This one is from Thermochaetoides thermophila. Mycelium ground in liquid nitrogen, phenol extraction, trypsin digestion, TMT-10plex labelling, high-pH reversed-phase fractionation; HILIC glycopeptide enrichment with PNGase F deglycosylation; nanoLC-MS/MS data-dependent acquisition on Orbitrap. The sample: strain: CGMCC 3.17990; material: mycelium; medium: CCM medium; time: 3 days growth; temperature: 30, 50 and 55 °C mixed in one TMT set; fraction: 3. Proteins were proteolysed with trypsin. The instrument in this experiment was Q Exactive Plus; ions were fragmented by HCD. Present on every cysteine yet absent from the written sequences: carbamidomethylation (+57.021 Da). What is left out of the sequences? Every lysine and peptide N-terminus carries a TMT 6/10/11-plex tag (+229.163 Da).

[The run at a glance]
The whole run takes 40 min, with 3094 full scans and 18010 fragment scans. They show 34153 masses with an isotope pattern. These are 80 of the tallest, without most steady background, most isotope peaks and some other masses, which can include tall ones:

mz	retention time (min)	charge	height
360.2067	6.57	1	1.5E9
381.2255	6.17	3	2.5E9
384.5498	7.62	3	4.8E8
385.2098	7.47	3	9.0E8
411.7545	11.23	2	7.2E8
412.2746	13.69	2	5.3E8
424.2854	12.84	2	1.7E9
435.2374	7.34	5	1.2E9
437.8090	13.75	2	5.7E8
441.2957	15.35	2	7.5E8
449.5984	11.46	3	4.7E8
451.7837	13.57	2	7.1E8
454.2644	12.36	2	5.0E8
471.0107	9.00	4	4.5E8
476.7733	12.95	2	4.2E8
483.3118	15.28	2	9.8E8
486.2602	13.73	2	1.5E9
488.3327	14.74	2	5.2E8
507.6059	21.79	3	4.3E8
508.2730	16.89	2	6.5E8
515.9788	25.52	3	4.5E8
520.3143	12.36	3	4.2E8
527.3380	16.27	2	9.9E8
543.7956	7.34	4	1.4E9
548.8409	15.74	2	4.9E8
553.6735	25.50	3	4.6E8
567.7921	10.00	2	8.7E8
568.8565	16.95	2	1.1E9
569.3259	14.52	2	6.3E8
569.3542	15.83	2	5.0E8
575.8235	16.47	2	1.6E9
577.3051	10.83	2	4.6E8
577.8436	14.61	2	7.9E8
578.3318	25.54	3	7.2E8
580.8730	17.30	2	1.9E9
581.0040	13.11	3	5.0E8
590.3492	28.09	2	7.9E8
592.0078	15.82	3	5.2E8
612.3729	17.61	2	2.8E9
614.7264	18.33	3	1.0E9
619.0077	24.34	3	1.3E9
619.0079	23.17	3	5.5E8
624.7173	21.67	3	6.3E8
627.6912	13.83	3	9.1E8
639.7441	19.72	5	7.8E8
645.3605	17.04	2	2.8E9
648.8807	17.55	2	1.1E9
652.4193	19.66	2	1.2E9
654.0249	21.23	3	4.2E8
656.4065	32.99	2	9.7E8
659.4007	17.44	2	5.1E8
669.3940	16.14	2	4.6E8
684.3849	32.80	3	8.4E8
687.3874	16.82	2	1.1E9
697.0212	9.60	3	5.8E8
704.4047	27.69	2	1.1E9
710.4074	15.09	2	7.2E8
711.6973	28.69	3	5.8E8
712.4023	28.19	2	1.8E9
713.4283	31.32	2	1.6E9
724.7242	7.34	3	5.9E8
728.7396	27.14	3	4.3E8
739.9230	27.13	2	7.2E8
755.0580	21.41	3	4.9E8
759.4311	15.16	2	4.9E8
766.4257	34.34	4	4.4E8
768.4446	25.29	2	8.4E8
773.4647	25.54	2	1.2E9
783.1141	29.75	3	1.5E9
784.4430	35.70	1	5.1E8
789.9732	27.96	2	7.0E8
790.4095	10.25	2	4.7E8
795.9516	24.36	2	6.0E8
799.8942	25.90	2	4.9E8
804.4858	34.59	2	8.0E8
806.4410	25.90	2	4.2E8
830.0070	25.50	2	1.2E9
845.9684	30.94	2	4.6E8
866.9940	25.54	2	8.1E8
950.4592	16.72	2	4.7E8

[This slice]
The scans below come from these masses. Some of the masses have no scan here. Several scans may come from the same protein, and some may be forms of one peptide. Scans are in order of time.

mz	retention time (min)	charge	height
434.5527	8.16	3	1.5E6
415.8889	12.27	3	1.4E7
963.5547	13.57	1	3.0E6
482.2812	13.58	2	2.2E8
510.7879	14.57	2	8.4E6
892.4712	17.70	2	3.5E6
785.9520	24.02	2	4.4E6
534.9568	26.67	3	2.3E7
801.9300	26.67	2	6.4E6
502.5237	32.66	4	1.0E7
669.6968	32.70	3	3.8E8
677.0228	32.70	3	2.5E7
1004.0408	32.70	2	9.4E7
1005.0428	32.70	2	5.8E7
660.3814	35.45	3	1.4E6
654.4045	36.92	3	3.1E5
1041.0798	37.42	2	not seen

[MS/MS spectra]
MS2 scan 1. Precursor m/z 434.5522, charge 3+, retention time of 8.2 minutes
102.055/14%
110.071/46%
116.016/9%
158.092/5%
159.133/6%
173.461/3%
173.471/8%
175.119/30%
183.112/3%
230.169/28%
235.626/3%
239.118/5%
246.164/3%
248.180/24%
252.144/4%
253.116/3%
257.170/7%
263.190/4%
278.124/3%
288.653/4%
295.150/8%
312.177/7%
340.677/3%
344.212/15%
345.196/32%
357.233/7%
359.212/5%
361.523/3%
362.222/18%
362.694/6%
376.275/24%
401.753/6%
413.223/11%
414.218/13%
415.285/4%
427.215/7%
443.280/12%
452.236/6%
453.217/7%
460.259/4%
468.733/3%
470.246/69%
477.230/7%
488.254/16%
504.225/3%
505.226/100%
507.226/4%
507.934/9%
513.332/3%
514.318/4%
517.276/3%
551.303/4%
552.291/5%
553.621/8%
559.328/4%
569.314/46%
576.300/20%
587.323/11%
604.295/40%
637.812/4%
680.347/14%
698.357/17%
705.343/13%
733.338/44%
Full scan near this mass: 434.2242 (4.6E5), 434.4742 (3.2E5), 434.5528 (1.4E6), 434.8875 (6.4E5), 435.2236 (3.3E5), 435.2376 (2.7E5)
Peak assignments:
* 175.119 = y_1
* 312.177 = y_2
* 413.223 = y_3
* 470.246 = y_4
* 235.626 = y_4^2
* 569.314 = y_5
* 698.357 = y_6
* 345.196 = b_1
* 505.226 = b_2
* 604.295 = b_3
* 733.338 = b_4
* 158.092 = y_1-17
* 295.150 = y_2-17
* 452.236 = y_4-18
* 453.217 = y_4-17
* 551.303 = y_5-18
* 552.291 = y_5-17
* 680.347 = y_6-18
* 340.677 = y_6-18^2
* 477.230 = a_2
* 576.300 = a_3
* 705.343 = a_4
* 102.055 = imm(E)
* 110.071 = imm(H)
* 230.169 = intact tag
Leading candidate: N[+0.9840]CVEVGTHR
Confidence: 0.99

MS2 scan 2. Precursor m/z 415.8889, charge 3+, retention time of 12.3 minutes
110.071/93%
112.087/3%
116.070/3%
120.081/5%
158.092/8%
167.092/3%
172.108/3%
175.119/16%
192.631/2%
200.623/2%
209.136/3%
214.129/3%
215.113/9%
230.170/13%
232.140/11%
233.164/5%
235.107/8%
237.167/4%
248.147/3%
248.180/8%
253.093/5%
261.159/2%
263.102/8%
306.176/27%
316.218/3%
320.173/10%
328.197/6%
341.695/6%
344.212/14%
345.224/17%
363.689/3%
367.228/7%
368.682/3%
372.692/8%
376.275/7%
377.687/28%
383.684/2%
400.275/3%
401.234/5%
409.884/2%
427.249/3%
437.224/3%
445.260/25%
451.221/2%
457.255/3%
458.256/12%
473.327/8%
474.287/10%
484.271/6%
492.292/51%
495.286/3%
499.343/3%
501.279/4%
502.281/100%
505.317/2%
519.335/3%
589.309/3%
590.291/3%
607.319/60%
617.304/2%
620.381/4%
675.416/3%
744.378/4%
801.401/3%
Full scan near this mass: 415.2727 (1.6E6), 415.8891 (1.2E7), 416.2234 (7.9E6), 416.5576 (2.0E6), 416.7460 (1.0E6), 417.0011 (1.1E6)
Peak assignments:
* 175.119 = y_1
* 232.140 = y_2
* 345.224 = y_3
* 492.292 = y_4
* 607.319 = y_5
* 744.378 = y_6
* 372.692 = y_6^2
* 801.401 = y_7
* 344.212 = b_1
* 445.260 = b_2
* 502.281 = b_3
* 320.173 = b_4^2
* 377.687 = b_5^2
* 451.221 = b_6^2
* 158.092 = y_1-17
* 214.129 = y_2-18
* 215.113 = y_2-17
* 328.197 = y_3-17
* 589.309 = y_5-18
* 590.291 = y_5-17
* 363.689 = y_6-18^2
* 427.249 = b_2-18
* 484.271 = b_3-18
* 368.682 = b_5-18^2
* 316.218 = a_1
* 474.287 = a_3
* 409.884 = precursor-18^3
* 233.164 = internal-FI-28
* 235.107 = internal-DF-28
* 253.093 = internal-HD
* 261.159 = internal-FI
* 263.102 = internal-DF
* 110.071 = imm(H)
* 112.087 = imm(R-17)
* 120.081 = imm(F)
* 230.170 = intact tag
Leading candidate: NTGHDFIGR
Confidence: 0.50
Alternatives: NTGHDFLGR, probability 0.50

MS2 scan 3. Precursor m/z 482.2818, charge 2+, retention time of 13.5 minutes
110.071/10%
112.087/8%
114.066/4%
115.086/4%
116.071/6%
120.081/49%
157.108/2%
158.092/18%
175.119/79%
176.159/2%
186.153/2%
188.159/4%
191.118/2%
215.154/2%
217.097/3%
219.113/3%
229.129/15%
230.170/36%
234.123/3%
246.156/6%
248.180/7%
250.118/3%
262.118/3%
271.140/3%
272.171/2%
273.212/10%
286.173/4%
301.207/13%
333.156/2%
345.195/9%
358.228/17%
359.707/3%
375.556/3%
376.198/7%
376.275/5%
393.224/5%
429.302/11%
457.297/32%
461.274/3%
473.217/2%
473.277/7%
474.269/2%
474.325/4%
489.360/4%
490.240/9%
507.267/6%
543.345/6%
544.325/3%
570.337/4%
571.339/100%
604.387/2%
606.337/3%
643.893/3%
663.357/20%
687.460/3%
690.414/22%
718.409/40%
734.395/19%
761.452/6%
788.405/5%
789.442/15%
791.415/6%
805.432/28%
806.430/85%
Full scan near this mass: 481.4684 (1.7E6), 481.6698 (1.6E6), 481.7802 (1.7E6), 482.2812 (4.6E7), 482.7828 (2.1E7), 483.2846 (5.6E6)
Peak assignments:
* 175.119 = y_1
* 246.156 = y_2
* 393.224 = y_3
* 507.267 = y_4
* 606.337 = y_5
* 663.357 = y_6
* 301.207 = b_1
* 358.228 = b_2
* 457.297 = b_3
* 571.339 = b_4
* 718.409 = b_5
* 789.442 = b_6
* 157.108 = y_1-18
* 158.092 = y_1-17
* 229.129 = y_2-17
* 376.198 = y_3-17
* 490.240 = y_4-17
* 273.212 = a_1
* 429.302 = a_3
* 543.345 = a_4
* 690.414 = a_5
* 761.452 = a_6
* 473.277 = precursor-18^2
* 191.118 = internal-FA-28
* 219.113 = internal-FA
* 234.123 = internal-NF-28
* 262.118 = internal-NF
* 271.140 = internal-GVN
* 333.156 = internal-NFA
* 112.087 = imm(R-17)
* 120.081 = imm(F)
* 230.170 = intact tag
Leading candidate: AGVNFAR
Confidence: 0.99

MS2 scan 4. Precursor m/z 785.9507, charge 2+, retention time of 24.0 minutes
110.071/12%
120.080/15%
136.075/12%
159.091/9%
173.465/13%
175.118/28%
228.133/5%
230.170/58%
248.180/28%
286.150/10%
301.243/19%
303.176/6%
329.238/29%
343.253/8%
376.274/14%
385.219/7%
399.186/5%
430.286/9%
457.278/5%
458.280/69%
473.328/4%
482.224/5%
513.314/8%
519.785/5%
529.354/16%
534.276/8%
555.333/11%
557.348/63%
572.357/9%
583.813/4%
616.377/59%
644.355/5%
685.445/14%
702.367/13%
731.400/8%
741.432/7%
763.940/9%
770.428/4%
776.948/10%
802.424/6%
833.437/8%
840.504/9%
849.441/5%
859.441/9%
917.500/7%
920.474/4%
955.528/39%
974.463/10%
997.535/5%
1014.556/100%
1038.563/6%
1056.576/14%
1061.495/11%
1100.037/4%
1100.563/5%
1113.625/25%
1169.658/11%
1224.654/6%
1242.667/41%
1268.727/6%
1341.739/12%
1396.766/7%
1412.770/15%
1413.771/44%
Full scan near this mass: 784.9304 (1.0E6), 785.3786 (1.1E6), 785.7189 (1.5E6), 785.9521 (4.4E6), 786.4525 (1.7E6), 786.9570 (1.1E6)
Peak assignments:
* 175.118 = y_1
* 303.176 = y_2
* 616.377 = y_5
* 731.400 = y_6
* 917.500 = y_8
* 1014.556 = y_9
* 1113.625 = y_10
* 1242.667 = y_11
* 329.238 = b_1
* 458.280 = b_2
* 557.348 = b_3
* 741.432 = b_5
* 840.504 = b_6
* 955.528 = b_7
* 1056.576 = b_8
* 1169.658 = b_9
* 1268.727 = b_10
* 286.150 = y_2-17
* 385.219 = y_3-17
* 997.535 = y_9-17
* 1224.654 = y_11-18
* 1038.563 = b_8-18
* 301.243 = a_1
* 430.286 = a_2
* 529.354 = a_3
* 776.948 = precursor-18^2
* 228.133 = internal-VQ
* 399.186 = internal-PSVD
* 230.170 = intact tag
Leading candidate: VEVPSVDTIVQR
Confidence: 0.99

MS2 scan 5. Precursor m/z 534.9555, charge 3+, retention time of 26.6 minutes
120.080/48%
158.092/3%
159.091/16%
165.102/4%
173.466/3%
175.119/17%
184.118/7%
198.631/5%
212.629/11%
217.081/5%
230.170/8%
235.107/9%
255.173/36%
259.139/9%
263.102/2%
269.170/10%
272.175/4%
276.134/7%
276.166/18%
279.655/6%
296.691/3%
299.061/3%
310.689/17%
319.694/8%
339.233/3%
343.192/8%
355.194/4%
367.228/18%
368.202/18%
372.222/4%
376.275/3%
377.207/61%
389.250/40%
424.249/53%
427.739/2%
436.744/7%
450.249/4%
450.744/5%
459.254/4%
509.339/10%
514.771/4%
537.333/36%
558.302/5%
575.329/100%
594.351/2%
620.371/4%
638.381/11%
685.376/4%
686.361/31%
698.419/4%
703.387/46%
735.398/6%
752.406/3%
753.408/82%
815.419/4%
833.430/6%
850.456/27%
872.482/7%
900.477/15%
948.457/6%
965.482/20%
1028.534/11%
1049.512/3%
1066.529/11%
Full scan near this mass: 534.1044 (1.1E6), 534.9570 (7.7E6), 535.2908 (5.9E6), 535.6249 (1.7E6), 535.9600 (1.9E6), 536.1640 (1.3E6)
Peak assignments:
* 175.119 = y_1
* 276.166 = y_2
* 389.250 = y_3
* 575.329 = y_4
* 703.387 = y_5
* 850.456 = y_6
* 965.482 = y_7
* 1066.529 = y_8
* 367.228 = b_1
* 184.118 = b_1^2
* 424.249 = b_2
* 212.629 = b_2^2
* 537.333 = b_3
* 269.170 = b_3^2
* 638.381 = b_4
* 319.694 = b_4^2
* 753.408 = b_5
* 377.207 = b_5^2
* 900.477 = b_6
* 450.744 = b_6^2
* 1028.534 = b_7
* 514.771 = b_7^2
* 158.092 = y_1-17
* 259.139 = y_2-17
* 372.222 = y_3-17
* 558.302 = y_4-17
* 279.655 = y_4-17^2
* 685.376 = y_5-18
* 686.361 = y_5-17
* 343.192 = y_5-18^2
* 833.430 = y_6-17
* 948.457 = y_7-17
* 1049.512 = y_8-17
* 620.371 = b_4-18
* 310.689 = b_4-18^2
* 735.398 = b_5-18
* 368.202 = b_5-18^2
* 339.233 = a_1
* 509.339 = a_3
* 872.482 = a_6
* 217.081 = internal-TD
* 235.107 = internal-DF-28
* 263.102 = internal-DF
* 276.134 = internal-FQ
* 120.080 = imm(F)
* 159.091 = imm(W)
* 230.170 = intact tag
Leading candidate: HGLTDFQWLTR
Confidence: 0.99

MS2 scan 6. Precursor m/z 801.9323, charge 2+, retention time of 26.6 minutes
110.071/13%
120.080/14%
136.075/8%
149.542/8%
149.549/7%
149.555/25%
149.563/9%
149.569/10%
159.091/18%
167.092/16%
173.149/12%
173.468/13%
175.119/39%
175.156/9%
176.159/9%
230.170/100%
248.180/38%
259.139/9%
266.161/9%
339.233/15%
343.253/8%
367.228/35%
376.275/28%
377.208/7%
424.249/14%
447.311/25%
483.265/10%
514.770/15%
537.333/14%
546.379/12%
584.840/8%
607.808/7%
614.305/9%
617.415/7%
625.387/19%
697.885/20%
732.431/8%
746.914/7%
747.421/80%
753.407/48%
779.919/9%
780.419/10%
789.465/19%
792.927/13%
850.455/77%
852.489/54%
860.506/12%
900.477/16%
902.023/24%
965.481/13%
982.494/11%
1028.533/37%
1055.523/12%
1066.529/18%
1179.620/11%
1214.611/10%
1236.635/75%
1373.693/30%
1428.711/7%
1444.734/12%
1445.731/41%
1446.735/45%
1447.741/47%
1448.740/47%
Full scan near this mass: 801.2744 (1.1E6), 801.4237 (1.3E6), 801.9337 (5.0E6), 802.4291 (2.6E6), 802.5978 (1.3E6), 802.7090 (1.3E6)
The same neutral mass as scan 5, in a different charge state and at about the same time. The peaks in common include scan 5's b_5^2, b_6, b_7, b_7^2, y_1, y_6, y_7 and y_8.
Peak assignments:
* 175.119 = y_1
* 850.455 = y_6
* 965.481 = y_7
* 1066.529 = y_8
* 1179.620 = y_9
* 1236.635 = y_10
* 367.228 = b_1
* 424.249 = b_2
* 537.333 = b_3
* 753.407 = b_5
* 377.208 = b_5^2
* 900.477 = b_6
* 1028.533 = b_7
* 514.770 = b_7^2
* 1214.611 = b_8
* 607.808 = b_8^2
* 259.139 = y_2-17
* 339.233 = a_1
* 792.927 = precursor-18^2
* 110.071 = imm(H)
* 120.080 = imm(F)
* 159.091 = imm(W)
* 230.170 = intact tag
Leading candidate: HGLTDFQWLTR
Confidence: 0.99

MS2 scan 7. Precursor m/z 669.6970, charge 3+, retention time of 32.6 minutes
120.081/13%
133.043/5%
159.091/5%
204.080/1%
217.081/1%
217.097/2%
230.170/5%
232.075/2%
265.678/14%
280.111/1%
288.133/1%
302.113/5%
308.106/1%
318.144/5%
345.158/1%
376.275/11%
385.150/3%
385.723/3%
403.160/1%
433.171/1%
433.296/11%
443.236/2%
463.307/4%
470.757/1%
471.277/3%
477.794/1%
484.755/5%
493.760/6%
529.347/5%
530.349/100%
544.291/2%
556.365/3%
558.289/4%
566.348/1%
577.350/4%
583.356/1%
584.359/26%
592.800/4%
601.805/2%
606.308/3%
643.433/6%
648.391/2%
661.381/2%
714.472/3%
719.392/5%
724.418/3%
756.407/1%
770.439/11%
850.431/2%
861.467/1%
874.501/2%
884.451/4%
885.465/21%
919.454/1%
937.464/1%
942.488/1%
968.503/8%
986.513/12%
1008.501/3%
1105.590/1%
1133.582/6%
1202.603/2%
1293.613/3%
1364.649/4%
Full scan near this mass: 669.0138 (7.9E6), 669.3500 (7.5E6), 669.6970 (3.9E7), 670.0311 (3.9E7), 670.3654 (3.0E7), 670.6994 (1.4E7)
Peak assignments:
* 376.275 = y_1
* 433.296 = y_2
* 530.349 = y_3
* 265.678 = y_3^2
* 643.433 = y_4
* 714.472 = y_5
* 874.501 = y_6
* 471.277 = b_3
* 584.359 = b_4
* 770.439 = b_5
* 885.465 = b_6
* 986.513 = b_7
* 1133.582 = b_8
* 1293.613 = b_9
* 1364.649 = b_10
* 1105.590 = y_8-17
* 566.348 = b_4-18
* 968.503 = b_7-18
* 556.365 = a_4
* 204.080 = internal-CA-28
* 217.081 = internal-DT
* 232.075 = internal-CA
* 280.111 = internal-FC-28
* 302.113 = internal-WD
* 308.106 = internal-FC
* 345.158 = internal-CAI
* 385.150 = internal-WDT-18
* 403.160 = internal-WDT
* 120.081 = imm(F)
* 133.043 = imm(C(cam))
* 159.091 = imm(W)
* 230.170 = intact tag
Leading candidate: GPSIWDTFCAIPGK
Confidence: 0.99

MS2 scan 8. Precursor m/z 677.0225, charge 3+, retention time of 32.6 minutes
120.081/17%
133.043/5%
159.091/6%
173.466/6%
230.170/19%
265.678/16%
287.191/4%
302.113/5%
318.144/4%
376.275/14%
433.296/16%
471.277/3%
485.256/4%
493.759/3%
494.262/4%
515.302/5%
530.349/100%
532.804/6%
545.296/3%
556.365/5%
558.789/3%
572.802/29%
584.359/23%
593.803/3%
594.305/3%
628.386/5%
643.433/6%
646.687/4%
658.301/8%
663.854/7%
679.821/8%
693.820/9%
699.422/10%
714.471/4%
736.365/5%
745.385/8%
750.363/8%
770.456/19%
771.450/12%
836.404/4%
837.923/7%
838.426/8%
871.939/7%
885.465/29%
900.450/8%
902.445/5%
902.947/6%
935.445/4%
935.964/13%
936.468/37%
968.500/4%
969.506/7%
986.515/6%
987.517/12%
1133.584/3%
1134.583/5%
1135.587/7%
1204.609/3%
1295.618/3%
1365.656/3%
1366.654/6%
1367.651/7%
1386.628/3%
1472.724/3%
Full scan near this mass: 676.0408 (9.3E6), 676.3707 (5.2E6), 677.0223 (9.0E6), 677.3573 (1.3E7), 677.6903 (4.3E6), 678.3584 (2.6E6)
Peak assignments: none made
Leading candidate: unknown

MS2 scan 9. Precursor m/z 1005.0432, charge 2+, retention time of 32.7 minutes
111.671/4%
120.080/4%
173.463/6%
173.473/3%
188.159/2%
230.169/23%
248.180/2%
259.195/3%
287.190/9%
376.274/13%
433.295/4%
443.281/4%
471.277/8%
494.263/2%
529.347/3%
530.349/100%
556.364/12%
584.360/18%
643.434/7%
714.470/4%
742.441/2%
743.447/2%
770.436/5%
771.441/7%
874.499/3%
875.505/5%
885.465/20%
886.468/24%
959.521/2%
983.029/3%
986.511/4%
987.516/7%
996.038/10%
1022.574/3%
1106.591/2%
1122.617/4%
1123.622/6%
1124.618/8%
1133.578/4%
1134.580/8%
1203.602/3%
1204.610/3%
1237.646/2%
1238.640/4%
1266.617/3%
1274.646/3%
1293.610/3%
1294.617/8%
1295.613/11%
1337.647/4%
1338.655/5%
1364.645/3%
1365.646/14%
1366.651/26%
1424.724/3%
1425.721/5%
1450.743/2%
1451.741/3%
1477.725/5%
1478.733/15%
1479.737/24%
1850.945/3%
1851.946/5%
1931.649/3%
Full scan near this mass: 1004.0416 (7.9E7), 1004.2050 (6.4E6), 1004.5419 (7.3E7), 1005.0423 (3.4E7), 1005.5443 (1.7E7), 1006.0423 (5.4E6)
Peak assignments:
* 376.274 = y_1
* 433.295 = y_2
* 530.349 = y_3
* 643.434 = y_4
* 714.470 = y_5
* 874.499 = y_6
* 1122.617 = y_8
* 1237.646 = y_9
* 287.190 = b_1
* 471.277 = b_3
* 584.360 = b_4
* 770.436 = b_5
* 885.465 = b_6
* 986.511 = b_7
* 1133.578 = b_8
* 1293.610 = b_9
* 1364.645 = b_10
* 1477.725 = b_11
* 259.195 = a_1
* 443.281 = a_3
* 556.364 = a_4
* 742.441 = a_5
* 120.080 = imm(F)
* 230.169 = intact tag
* 743.447 = a_5 isotope
* 771.441 = b_5 isotope
* 875.505 = y_6 isotope
* 886.468 = b_6 isotope
* 987.516 = b_7 isotope
* 1123.622 = y_8 isotope
* 1124.618 = y_8 2nd isotope
* 1134.580 = b_8 isotope
* 1238.640 = y_9 isotope
* 1294.617 = b_9 isotope
* 1295.613 = b_9 2nd isotope
* 1365.646 = b_10 isotope
* 1366.651 = b_10 2nd isotope
* 1478.733 = b_11 isotope
* 1479.737 = b_11 2nd isotope
Leading candidate: GPSIWDTFCAIPGK at M+2
Confidence: 0.99

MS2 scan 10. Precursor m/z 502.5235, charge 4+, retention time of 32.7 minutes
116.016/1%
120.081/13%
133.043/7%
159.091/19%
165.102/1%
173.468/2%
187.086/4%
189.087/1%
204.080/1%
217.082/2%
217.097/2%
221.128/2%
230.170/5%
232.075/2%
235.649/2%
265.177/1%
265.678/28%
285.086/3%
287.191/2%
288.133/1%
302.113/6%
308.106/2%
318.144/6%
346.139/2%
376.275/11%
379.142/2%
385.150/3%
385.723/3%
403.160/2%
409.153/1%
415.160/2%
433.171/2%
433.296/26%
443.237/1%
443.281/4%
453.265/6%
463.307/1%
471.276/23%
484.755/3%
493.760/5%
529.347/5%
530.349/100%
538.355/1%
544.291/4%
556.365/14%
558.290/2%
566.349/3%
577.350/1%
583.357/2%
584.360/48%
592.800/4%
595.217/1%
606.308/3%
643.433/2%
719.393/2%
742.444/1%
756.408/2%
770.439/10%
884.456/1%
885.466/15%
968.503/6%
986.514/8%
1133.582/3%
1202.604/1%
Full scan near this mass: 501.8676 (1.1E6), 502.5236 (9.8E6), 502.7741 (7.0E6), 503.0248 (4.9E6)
Same neutral mass as scan 7, in a different charge state and at about the same time. Shared peaks include scan 7's b_6, b_7, b_8, y_1, y_2, y_3, y_3^2 and y_4.
Peak assignments:
* 376.275 = y_1
* 433.296 = y_2
* 530.349 = y_3
* 265.678 = y_3^2
* 643.433 = y_4
* 287.191 = b_1
* 471.276 = b_3
* 584.360 = b_4
* 770.439 = b_5
* 885.466 = b_6
* 986.514 = b_7
* 1133.582 = b_8
* 453.265 = b_3-18
* 566.349 = b_4-18
* 968.503 = b_7-18
* 443.281 = a_3
* 556.365 = a_4
* 742.444 = a_5
* 189.087 = internal-DT-28
* 204.080 = internal-CA-28
* 217.082 = internal-DT
* 232.075 = internal-CA
* 302.113 = internal-WD
* 308.106 = internal-FC
* 379.142 = internal-FCA
* 385.150 = internal-WDT-18
* 403.160 = internal-WDT
* 409.153 = internal-TFC
* 120.081 = imm(F)
* 133.043 = imm(C(cam))
* 159.091 = imm(W)
* 230.170 = intact tag
Leading candidate: GPSIWDTFCAIPGK
Confidence: 0.99

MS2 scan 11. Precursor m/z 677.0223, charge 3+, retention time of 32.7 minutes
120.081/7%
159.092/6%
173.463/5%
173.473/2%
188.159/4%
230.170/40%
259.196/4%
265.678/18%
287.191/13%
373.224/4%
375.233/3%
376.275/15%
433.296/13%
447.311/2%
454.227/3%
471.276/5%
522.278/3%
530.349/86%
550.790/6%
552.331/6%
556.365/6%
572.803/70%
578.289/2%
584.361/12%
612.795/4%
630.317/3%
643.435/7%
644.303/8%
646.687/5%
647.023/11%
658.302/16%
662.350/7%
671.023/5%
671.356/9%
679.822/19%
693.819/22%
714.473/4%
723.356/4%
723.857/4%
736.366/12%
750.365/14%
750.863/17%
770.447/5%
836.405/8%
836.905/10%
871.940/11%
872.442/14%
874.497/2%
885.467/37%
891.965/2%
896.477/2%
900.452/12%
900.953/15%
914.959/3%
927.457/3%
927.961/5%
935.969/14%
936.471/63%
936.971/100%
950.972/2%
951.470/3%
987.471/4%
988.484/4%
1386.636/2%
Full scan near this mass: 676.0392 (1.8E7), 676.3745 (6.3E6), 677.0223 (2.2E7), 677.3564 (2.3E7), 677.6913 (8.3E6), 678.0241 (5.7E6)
Peak assignments: none made
Leading candidate: not identified

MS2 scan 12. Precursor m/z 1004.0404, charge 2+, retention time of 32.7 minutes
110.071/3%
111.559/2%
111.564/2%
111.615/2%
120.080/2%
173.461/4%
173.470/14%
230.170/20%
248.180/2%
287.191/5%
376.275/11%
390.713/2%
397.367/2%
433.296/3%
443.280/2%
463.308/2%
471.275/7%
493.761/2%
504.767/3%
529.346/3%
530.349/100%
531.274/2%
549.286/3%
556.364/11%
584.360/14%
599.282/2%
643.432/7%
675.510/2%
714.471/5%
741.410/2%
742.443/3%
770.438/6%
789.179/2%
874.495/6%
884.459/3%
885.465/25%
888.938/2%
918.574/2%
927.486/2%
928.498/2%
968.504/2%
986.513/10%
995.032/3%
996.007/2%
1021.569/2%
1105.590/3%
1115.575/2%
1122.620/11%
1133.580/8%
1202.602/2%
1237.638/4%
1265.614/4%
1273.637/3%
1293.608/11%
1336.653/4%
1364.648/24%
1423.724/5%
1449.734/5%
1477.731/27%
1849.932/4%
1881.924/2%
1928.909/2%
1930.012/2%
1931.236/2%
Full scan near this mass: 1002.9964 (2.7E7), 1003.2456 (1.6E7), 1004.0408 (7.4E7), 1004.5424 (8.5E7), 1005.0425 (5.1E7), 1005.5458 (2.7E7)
Same neutral mass as scan 10, in a different charge state and at about the same time. Recurring here: that scan's b_5, b_6, b_7, b_8, y_1, y_2, y_3 and y_4.
Peak assignments:
* 376.275 = y_1
* 433.296 = y_2
* 530.349 = y_3
* 643.432 = y_4
* 714.471 = y_5
* 874.495 = y_6
* 1021.569 = y_7
* 1122.620 = y_8
* 1237.638 = y_9
* 1423.724 = y_10
* 287.191 = b_1
* 471.275 = b_3
* 584.360 = b_4
* 770.438 = b_5
* 885.465 = b_6
* 986.513 = b_7
* 1133.580 = b_8
* 1293.608 = b_9
* 1364.648 = b_10
* 1477.731 = b_11
* 1105.590 = y_8-17
* 968.504 = b_7-18
* 1115.575 = b_8-18
* 443.280 = a_3
* 556.364 = a_4
* 742.443 = a_5
* 1265.614 = a_9
* 1336.653 = a_10
* 1449.734 = a_11
* 995.032 = precursor-18^2
* 599.282 = internal-PSIWD
* 120.080 = imm(F)
* 230.170 = intact tag
Leading candidate: GPSIWDTFCAIPGK
Confidence: 0.99

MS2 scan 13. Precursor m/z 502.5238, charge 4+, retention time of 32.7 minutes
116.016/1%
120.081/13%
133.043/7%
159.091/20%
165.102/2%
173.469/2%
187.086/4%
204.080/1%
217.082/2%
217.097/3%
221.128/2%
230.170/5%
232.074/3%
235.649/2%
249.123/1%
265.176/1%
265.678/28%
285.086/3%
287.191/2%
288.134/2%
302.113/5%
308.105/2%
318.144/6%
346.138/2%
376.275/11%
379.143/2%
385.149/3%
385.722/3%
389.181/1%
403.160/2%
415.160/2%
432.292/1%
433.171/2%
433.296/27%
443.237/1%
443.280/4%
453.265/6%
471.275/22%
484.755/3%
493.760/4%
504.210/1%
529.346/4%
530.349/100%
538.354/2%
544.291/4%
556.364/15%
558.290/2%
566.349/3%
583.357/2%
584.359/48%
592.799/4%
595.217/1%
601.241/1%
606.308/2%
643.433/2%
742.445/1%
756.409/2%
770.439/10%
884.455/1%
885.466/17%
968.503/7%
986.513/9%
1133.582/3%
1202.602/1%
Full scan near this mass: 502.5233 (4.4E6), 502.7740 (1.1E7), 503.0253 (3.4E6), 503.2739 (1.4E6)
Same neutral mass as scan 12, at another charge and at about the same time. Recurring here: scan 12's b_5, b_6, b_7, b_8, y_1, y_2, y_3 and y_4.
Peak assignments:
* 376.275 = y_1
* 433.296 = y_2
* 530.349 = y_3
* 265.678 = y_3^2
* 643.433 = y_4
* 287.191 = b_1
* 471.275 = b_3
* 584.359 = b_4
* 770.439 = b_5
* 885.466 = b_6
* 986.513 = b_7
* 1133.582 = b_8
* 453.265 = b_3-18
* 566.349 = b_4-18
* 968.503 = b_7-18
* 443.280 = a_3
* 556.364 = a_4
* 742.445 = a_5
* 204.080 = internal-CA-28
* 217.082 = internal-DT
* 221.128 = internal-TF-28
* 232.074 = internal-CA
* 249.123 = internal-TF
* 302.113 = internal-WD
* 308.105 = internal-FC
* 379.143 = internal-FCA
* 385.149 = internal-WDT-18
* 403.160 = internal-WDT
* 120.081 = imm(F)
* 133.043 = imm(C(cam))
* 159.091 = imm(W)
* 230.170 = intact tag
Leading candidate: GPSIWDTFCAIPGK
Confidence: 0.99

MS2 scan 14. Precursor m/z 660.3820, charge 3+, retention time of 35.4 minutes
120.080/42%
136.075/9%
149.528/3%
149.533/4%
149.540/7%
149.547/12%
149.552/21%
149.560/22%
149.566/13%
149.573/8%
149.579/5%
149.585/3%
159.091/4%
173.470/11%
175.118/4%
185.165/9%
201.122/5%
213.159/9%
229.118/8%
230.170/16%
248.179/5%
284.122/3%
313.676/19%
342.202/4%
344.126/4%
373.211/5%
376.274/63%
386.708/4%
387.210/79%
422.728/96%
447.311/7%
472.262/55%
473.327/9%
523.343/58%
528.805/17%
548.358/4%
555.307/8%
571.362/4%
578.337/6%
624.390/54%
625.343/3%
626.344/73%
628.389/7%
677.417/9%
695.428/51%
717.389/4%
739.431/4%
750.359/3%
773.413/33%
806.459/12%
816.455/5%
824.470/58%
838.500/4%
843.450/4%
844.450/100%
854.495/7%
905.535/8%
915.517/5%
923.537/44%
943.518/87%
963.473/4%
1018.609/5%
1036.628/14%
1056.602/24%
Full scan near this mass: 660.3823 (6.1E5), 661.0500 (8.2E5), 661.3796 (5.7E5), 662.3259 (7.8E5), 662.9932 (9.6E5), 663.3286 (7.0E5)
Peak assignments:
* 376.274 = y_1
* 523.343 = y_2
* 624.390 = y_3
* 695.428 = y_4
* 824.470 = y_5
* 923.537 = y_6
* 1036.628 = y_7
* 555.307 = b_5
* 626.344 = b_6
* 773.413 = b_7
* 844.450 = b_8
* 943.518 = b_9
* 1056.602 = b_10
* 677.417 = y_4-18
* 806.459 = y_5-18
* 905.535 = y_6-18
* 1018.609 = y_7-18
* 816.455 = a_8
* 915.517 = a_9
* 185.165 = internal-VI-28
* 201.122 = internal-VE-28
* 213.159 = internal-VI
* 229.118 = internal-VE
* 342.202 = internal-IVE
* 120.080 = imm(F)
* 230.170 = intact tag
Leading candidate: GGGPGAFAVIVEATFK
Confidence: 0.99

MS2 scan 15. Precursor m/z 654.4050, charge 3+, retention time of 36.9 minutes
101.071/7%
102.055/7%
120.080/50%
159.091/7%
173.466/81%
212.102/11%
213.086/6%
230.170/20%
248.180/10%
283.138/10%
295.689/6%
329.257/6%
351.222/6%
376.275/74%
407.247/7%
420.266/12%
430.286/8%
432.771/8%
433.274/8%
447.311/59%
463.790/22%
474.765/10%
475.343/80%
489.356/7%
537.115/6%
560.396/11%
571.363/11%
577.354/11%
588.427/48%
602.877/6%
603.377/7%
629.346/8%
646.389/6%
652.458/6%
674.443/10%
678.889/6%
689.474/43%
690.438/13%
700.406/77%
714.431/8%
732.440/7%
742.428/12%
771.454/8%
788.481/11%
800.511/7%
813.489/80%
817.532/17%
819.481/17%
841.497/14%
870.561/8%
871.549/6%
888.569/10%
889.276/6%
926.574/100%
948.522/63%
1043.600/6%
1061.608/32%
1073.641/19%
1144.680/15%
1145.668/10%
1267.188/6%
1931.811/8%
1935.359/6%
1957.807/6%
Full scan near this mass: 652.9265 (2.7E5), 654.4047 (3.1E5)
Peak assignments:
* 376.275 = y_1
* 475.343 = y_2
* 588.427 = y_3
* 689.474 = y_4
* 817.532 = y_5
* 888.569 = y_6
* 571.363 = b_3
* 700.406 = b_4
* 813.489 = b_5
* 926.574 = b_6
* 1073.641 = b_7
* 1144.680 = b_8
* 800.511 = y_5-17
* 870.561 = y_6-18
* 871.549 = y_6-17
* 101.071 = imm(Q)
* 102.055 = imm(E)
* 120.080 = imm(F)
* 230.170 = intact tag
Leading candidate: ELVEILFAQTLVK
Confidence: 0.99

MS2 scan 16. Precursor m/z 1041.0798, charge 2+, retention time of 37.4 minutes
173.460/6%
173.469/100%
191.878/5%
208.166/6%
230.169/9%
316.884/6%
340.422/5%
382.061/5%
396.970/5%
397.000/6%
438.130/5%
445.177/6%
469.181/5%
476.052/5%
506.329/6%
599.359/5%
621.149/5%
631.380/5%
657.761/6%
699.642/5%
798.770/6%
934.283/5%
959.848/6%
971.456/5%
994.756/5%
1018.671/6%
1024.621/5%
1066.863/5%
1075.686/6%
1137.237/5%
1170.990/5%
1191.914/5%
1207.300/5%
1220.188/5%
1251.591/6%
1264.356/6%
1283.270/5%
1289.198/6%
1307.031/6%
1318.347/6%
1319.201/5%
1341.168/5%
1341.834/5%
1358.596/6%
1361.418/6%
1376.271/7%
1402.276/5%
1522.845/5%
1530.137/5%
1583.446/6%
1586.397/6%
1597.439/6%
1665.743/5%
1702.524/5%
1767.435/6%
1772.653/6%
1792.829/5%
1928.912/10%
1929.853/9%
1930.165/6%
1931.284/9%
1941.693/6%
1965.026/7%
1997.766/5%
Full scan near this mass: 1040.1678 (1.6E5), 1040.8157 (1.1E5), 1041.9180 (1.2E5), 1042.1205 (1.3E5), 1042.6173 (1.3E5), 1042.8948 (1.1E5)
Peak assignments: none made
Leading candidate: unidentified

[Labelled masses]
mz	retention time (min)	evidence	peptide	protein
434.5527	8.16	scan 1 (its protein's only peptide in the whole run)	N[+0.9840]CVEVGTHR	Pumilio domain-containing protein (G0RZ87) (rests on one peptide)
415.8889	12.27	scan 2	NTGHDFIGR (I or L uncertain)	FAD-binding PCMH-type domain-containing protein (G0SH96)
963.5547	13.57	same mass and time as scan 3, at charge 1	AGVNFAR	FAD-binding PCMH-type domain-containing protein (G0SH96)
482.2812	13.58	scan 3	AGVNFAR	FAD-binding PCMH-type domain-containing protein (G0SH96)
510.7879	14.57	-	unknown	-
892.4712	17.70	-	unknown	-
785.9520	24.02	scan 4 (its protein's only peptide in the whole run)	VEVPSVDTIVQR	Putative transcription initiation factor (G0SA94) (rests on one peptide)
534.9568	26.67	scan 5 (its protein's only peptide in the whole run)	HGLTDFQWLTR	Large ribosomal subunit protein mL46 (G0S6B2) (rests on one peptide)
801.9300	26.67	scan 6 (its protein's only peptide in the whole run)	HGLTDFQWLTR	Large ribosomal subunit protein mL46 (G0S6B2) (rests on one peptide)
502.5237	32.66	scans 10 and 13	GPSIWDTFCAIPGK	beta-glucosidase (G0SHK8)
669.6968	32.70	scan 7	GPSIWDTFCAIPGK	beta-glucosidase (G0SHK8)
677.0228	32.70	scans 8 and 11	unknown	-
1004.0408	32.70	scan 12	GPSIWDTFCAIPGK	beta-glucosidase (G0SHK8)
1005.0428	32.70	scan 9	GPSIWDTFCAIPGK at M+2	beta-glucosidase (G0SHK8)
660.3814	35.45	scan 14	GGGPGAFAVIVEATFK	FAD-binding PCMH-type domain-containing protein (G0SH96)
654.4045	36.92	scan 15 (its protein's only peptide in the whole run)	ELVEILFAQTLVK	RNA helicase (Ski2)-like protein (G0S0S6) (rests on one peptide)
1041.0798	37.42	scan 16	unknown	-

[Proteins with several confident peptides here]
- Scans 2, 3 and 14: 3 peptides of FAD-binding PCMH-type domain-containing protein (CTHT_0069200, G0SH96, Chaetomium thermophilum). These scans cover residues 161-167, 177-185 and 306-321 of its 603 residues.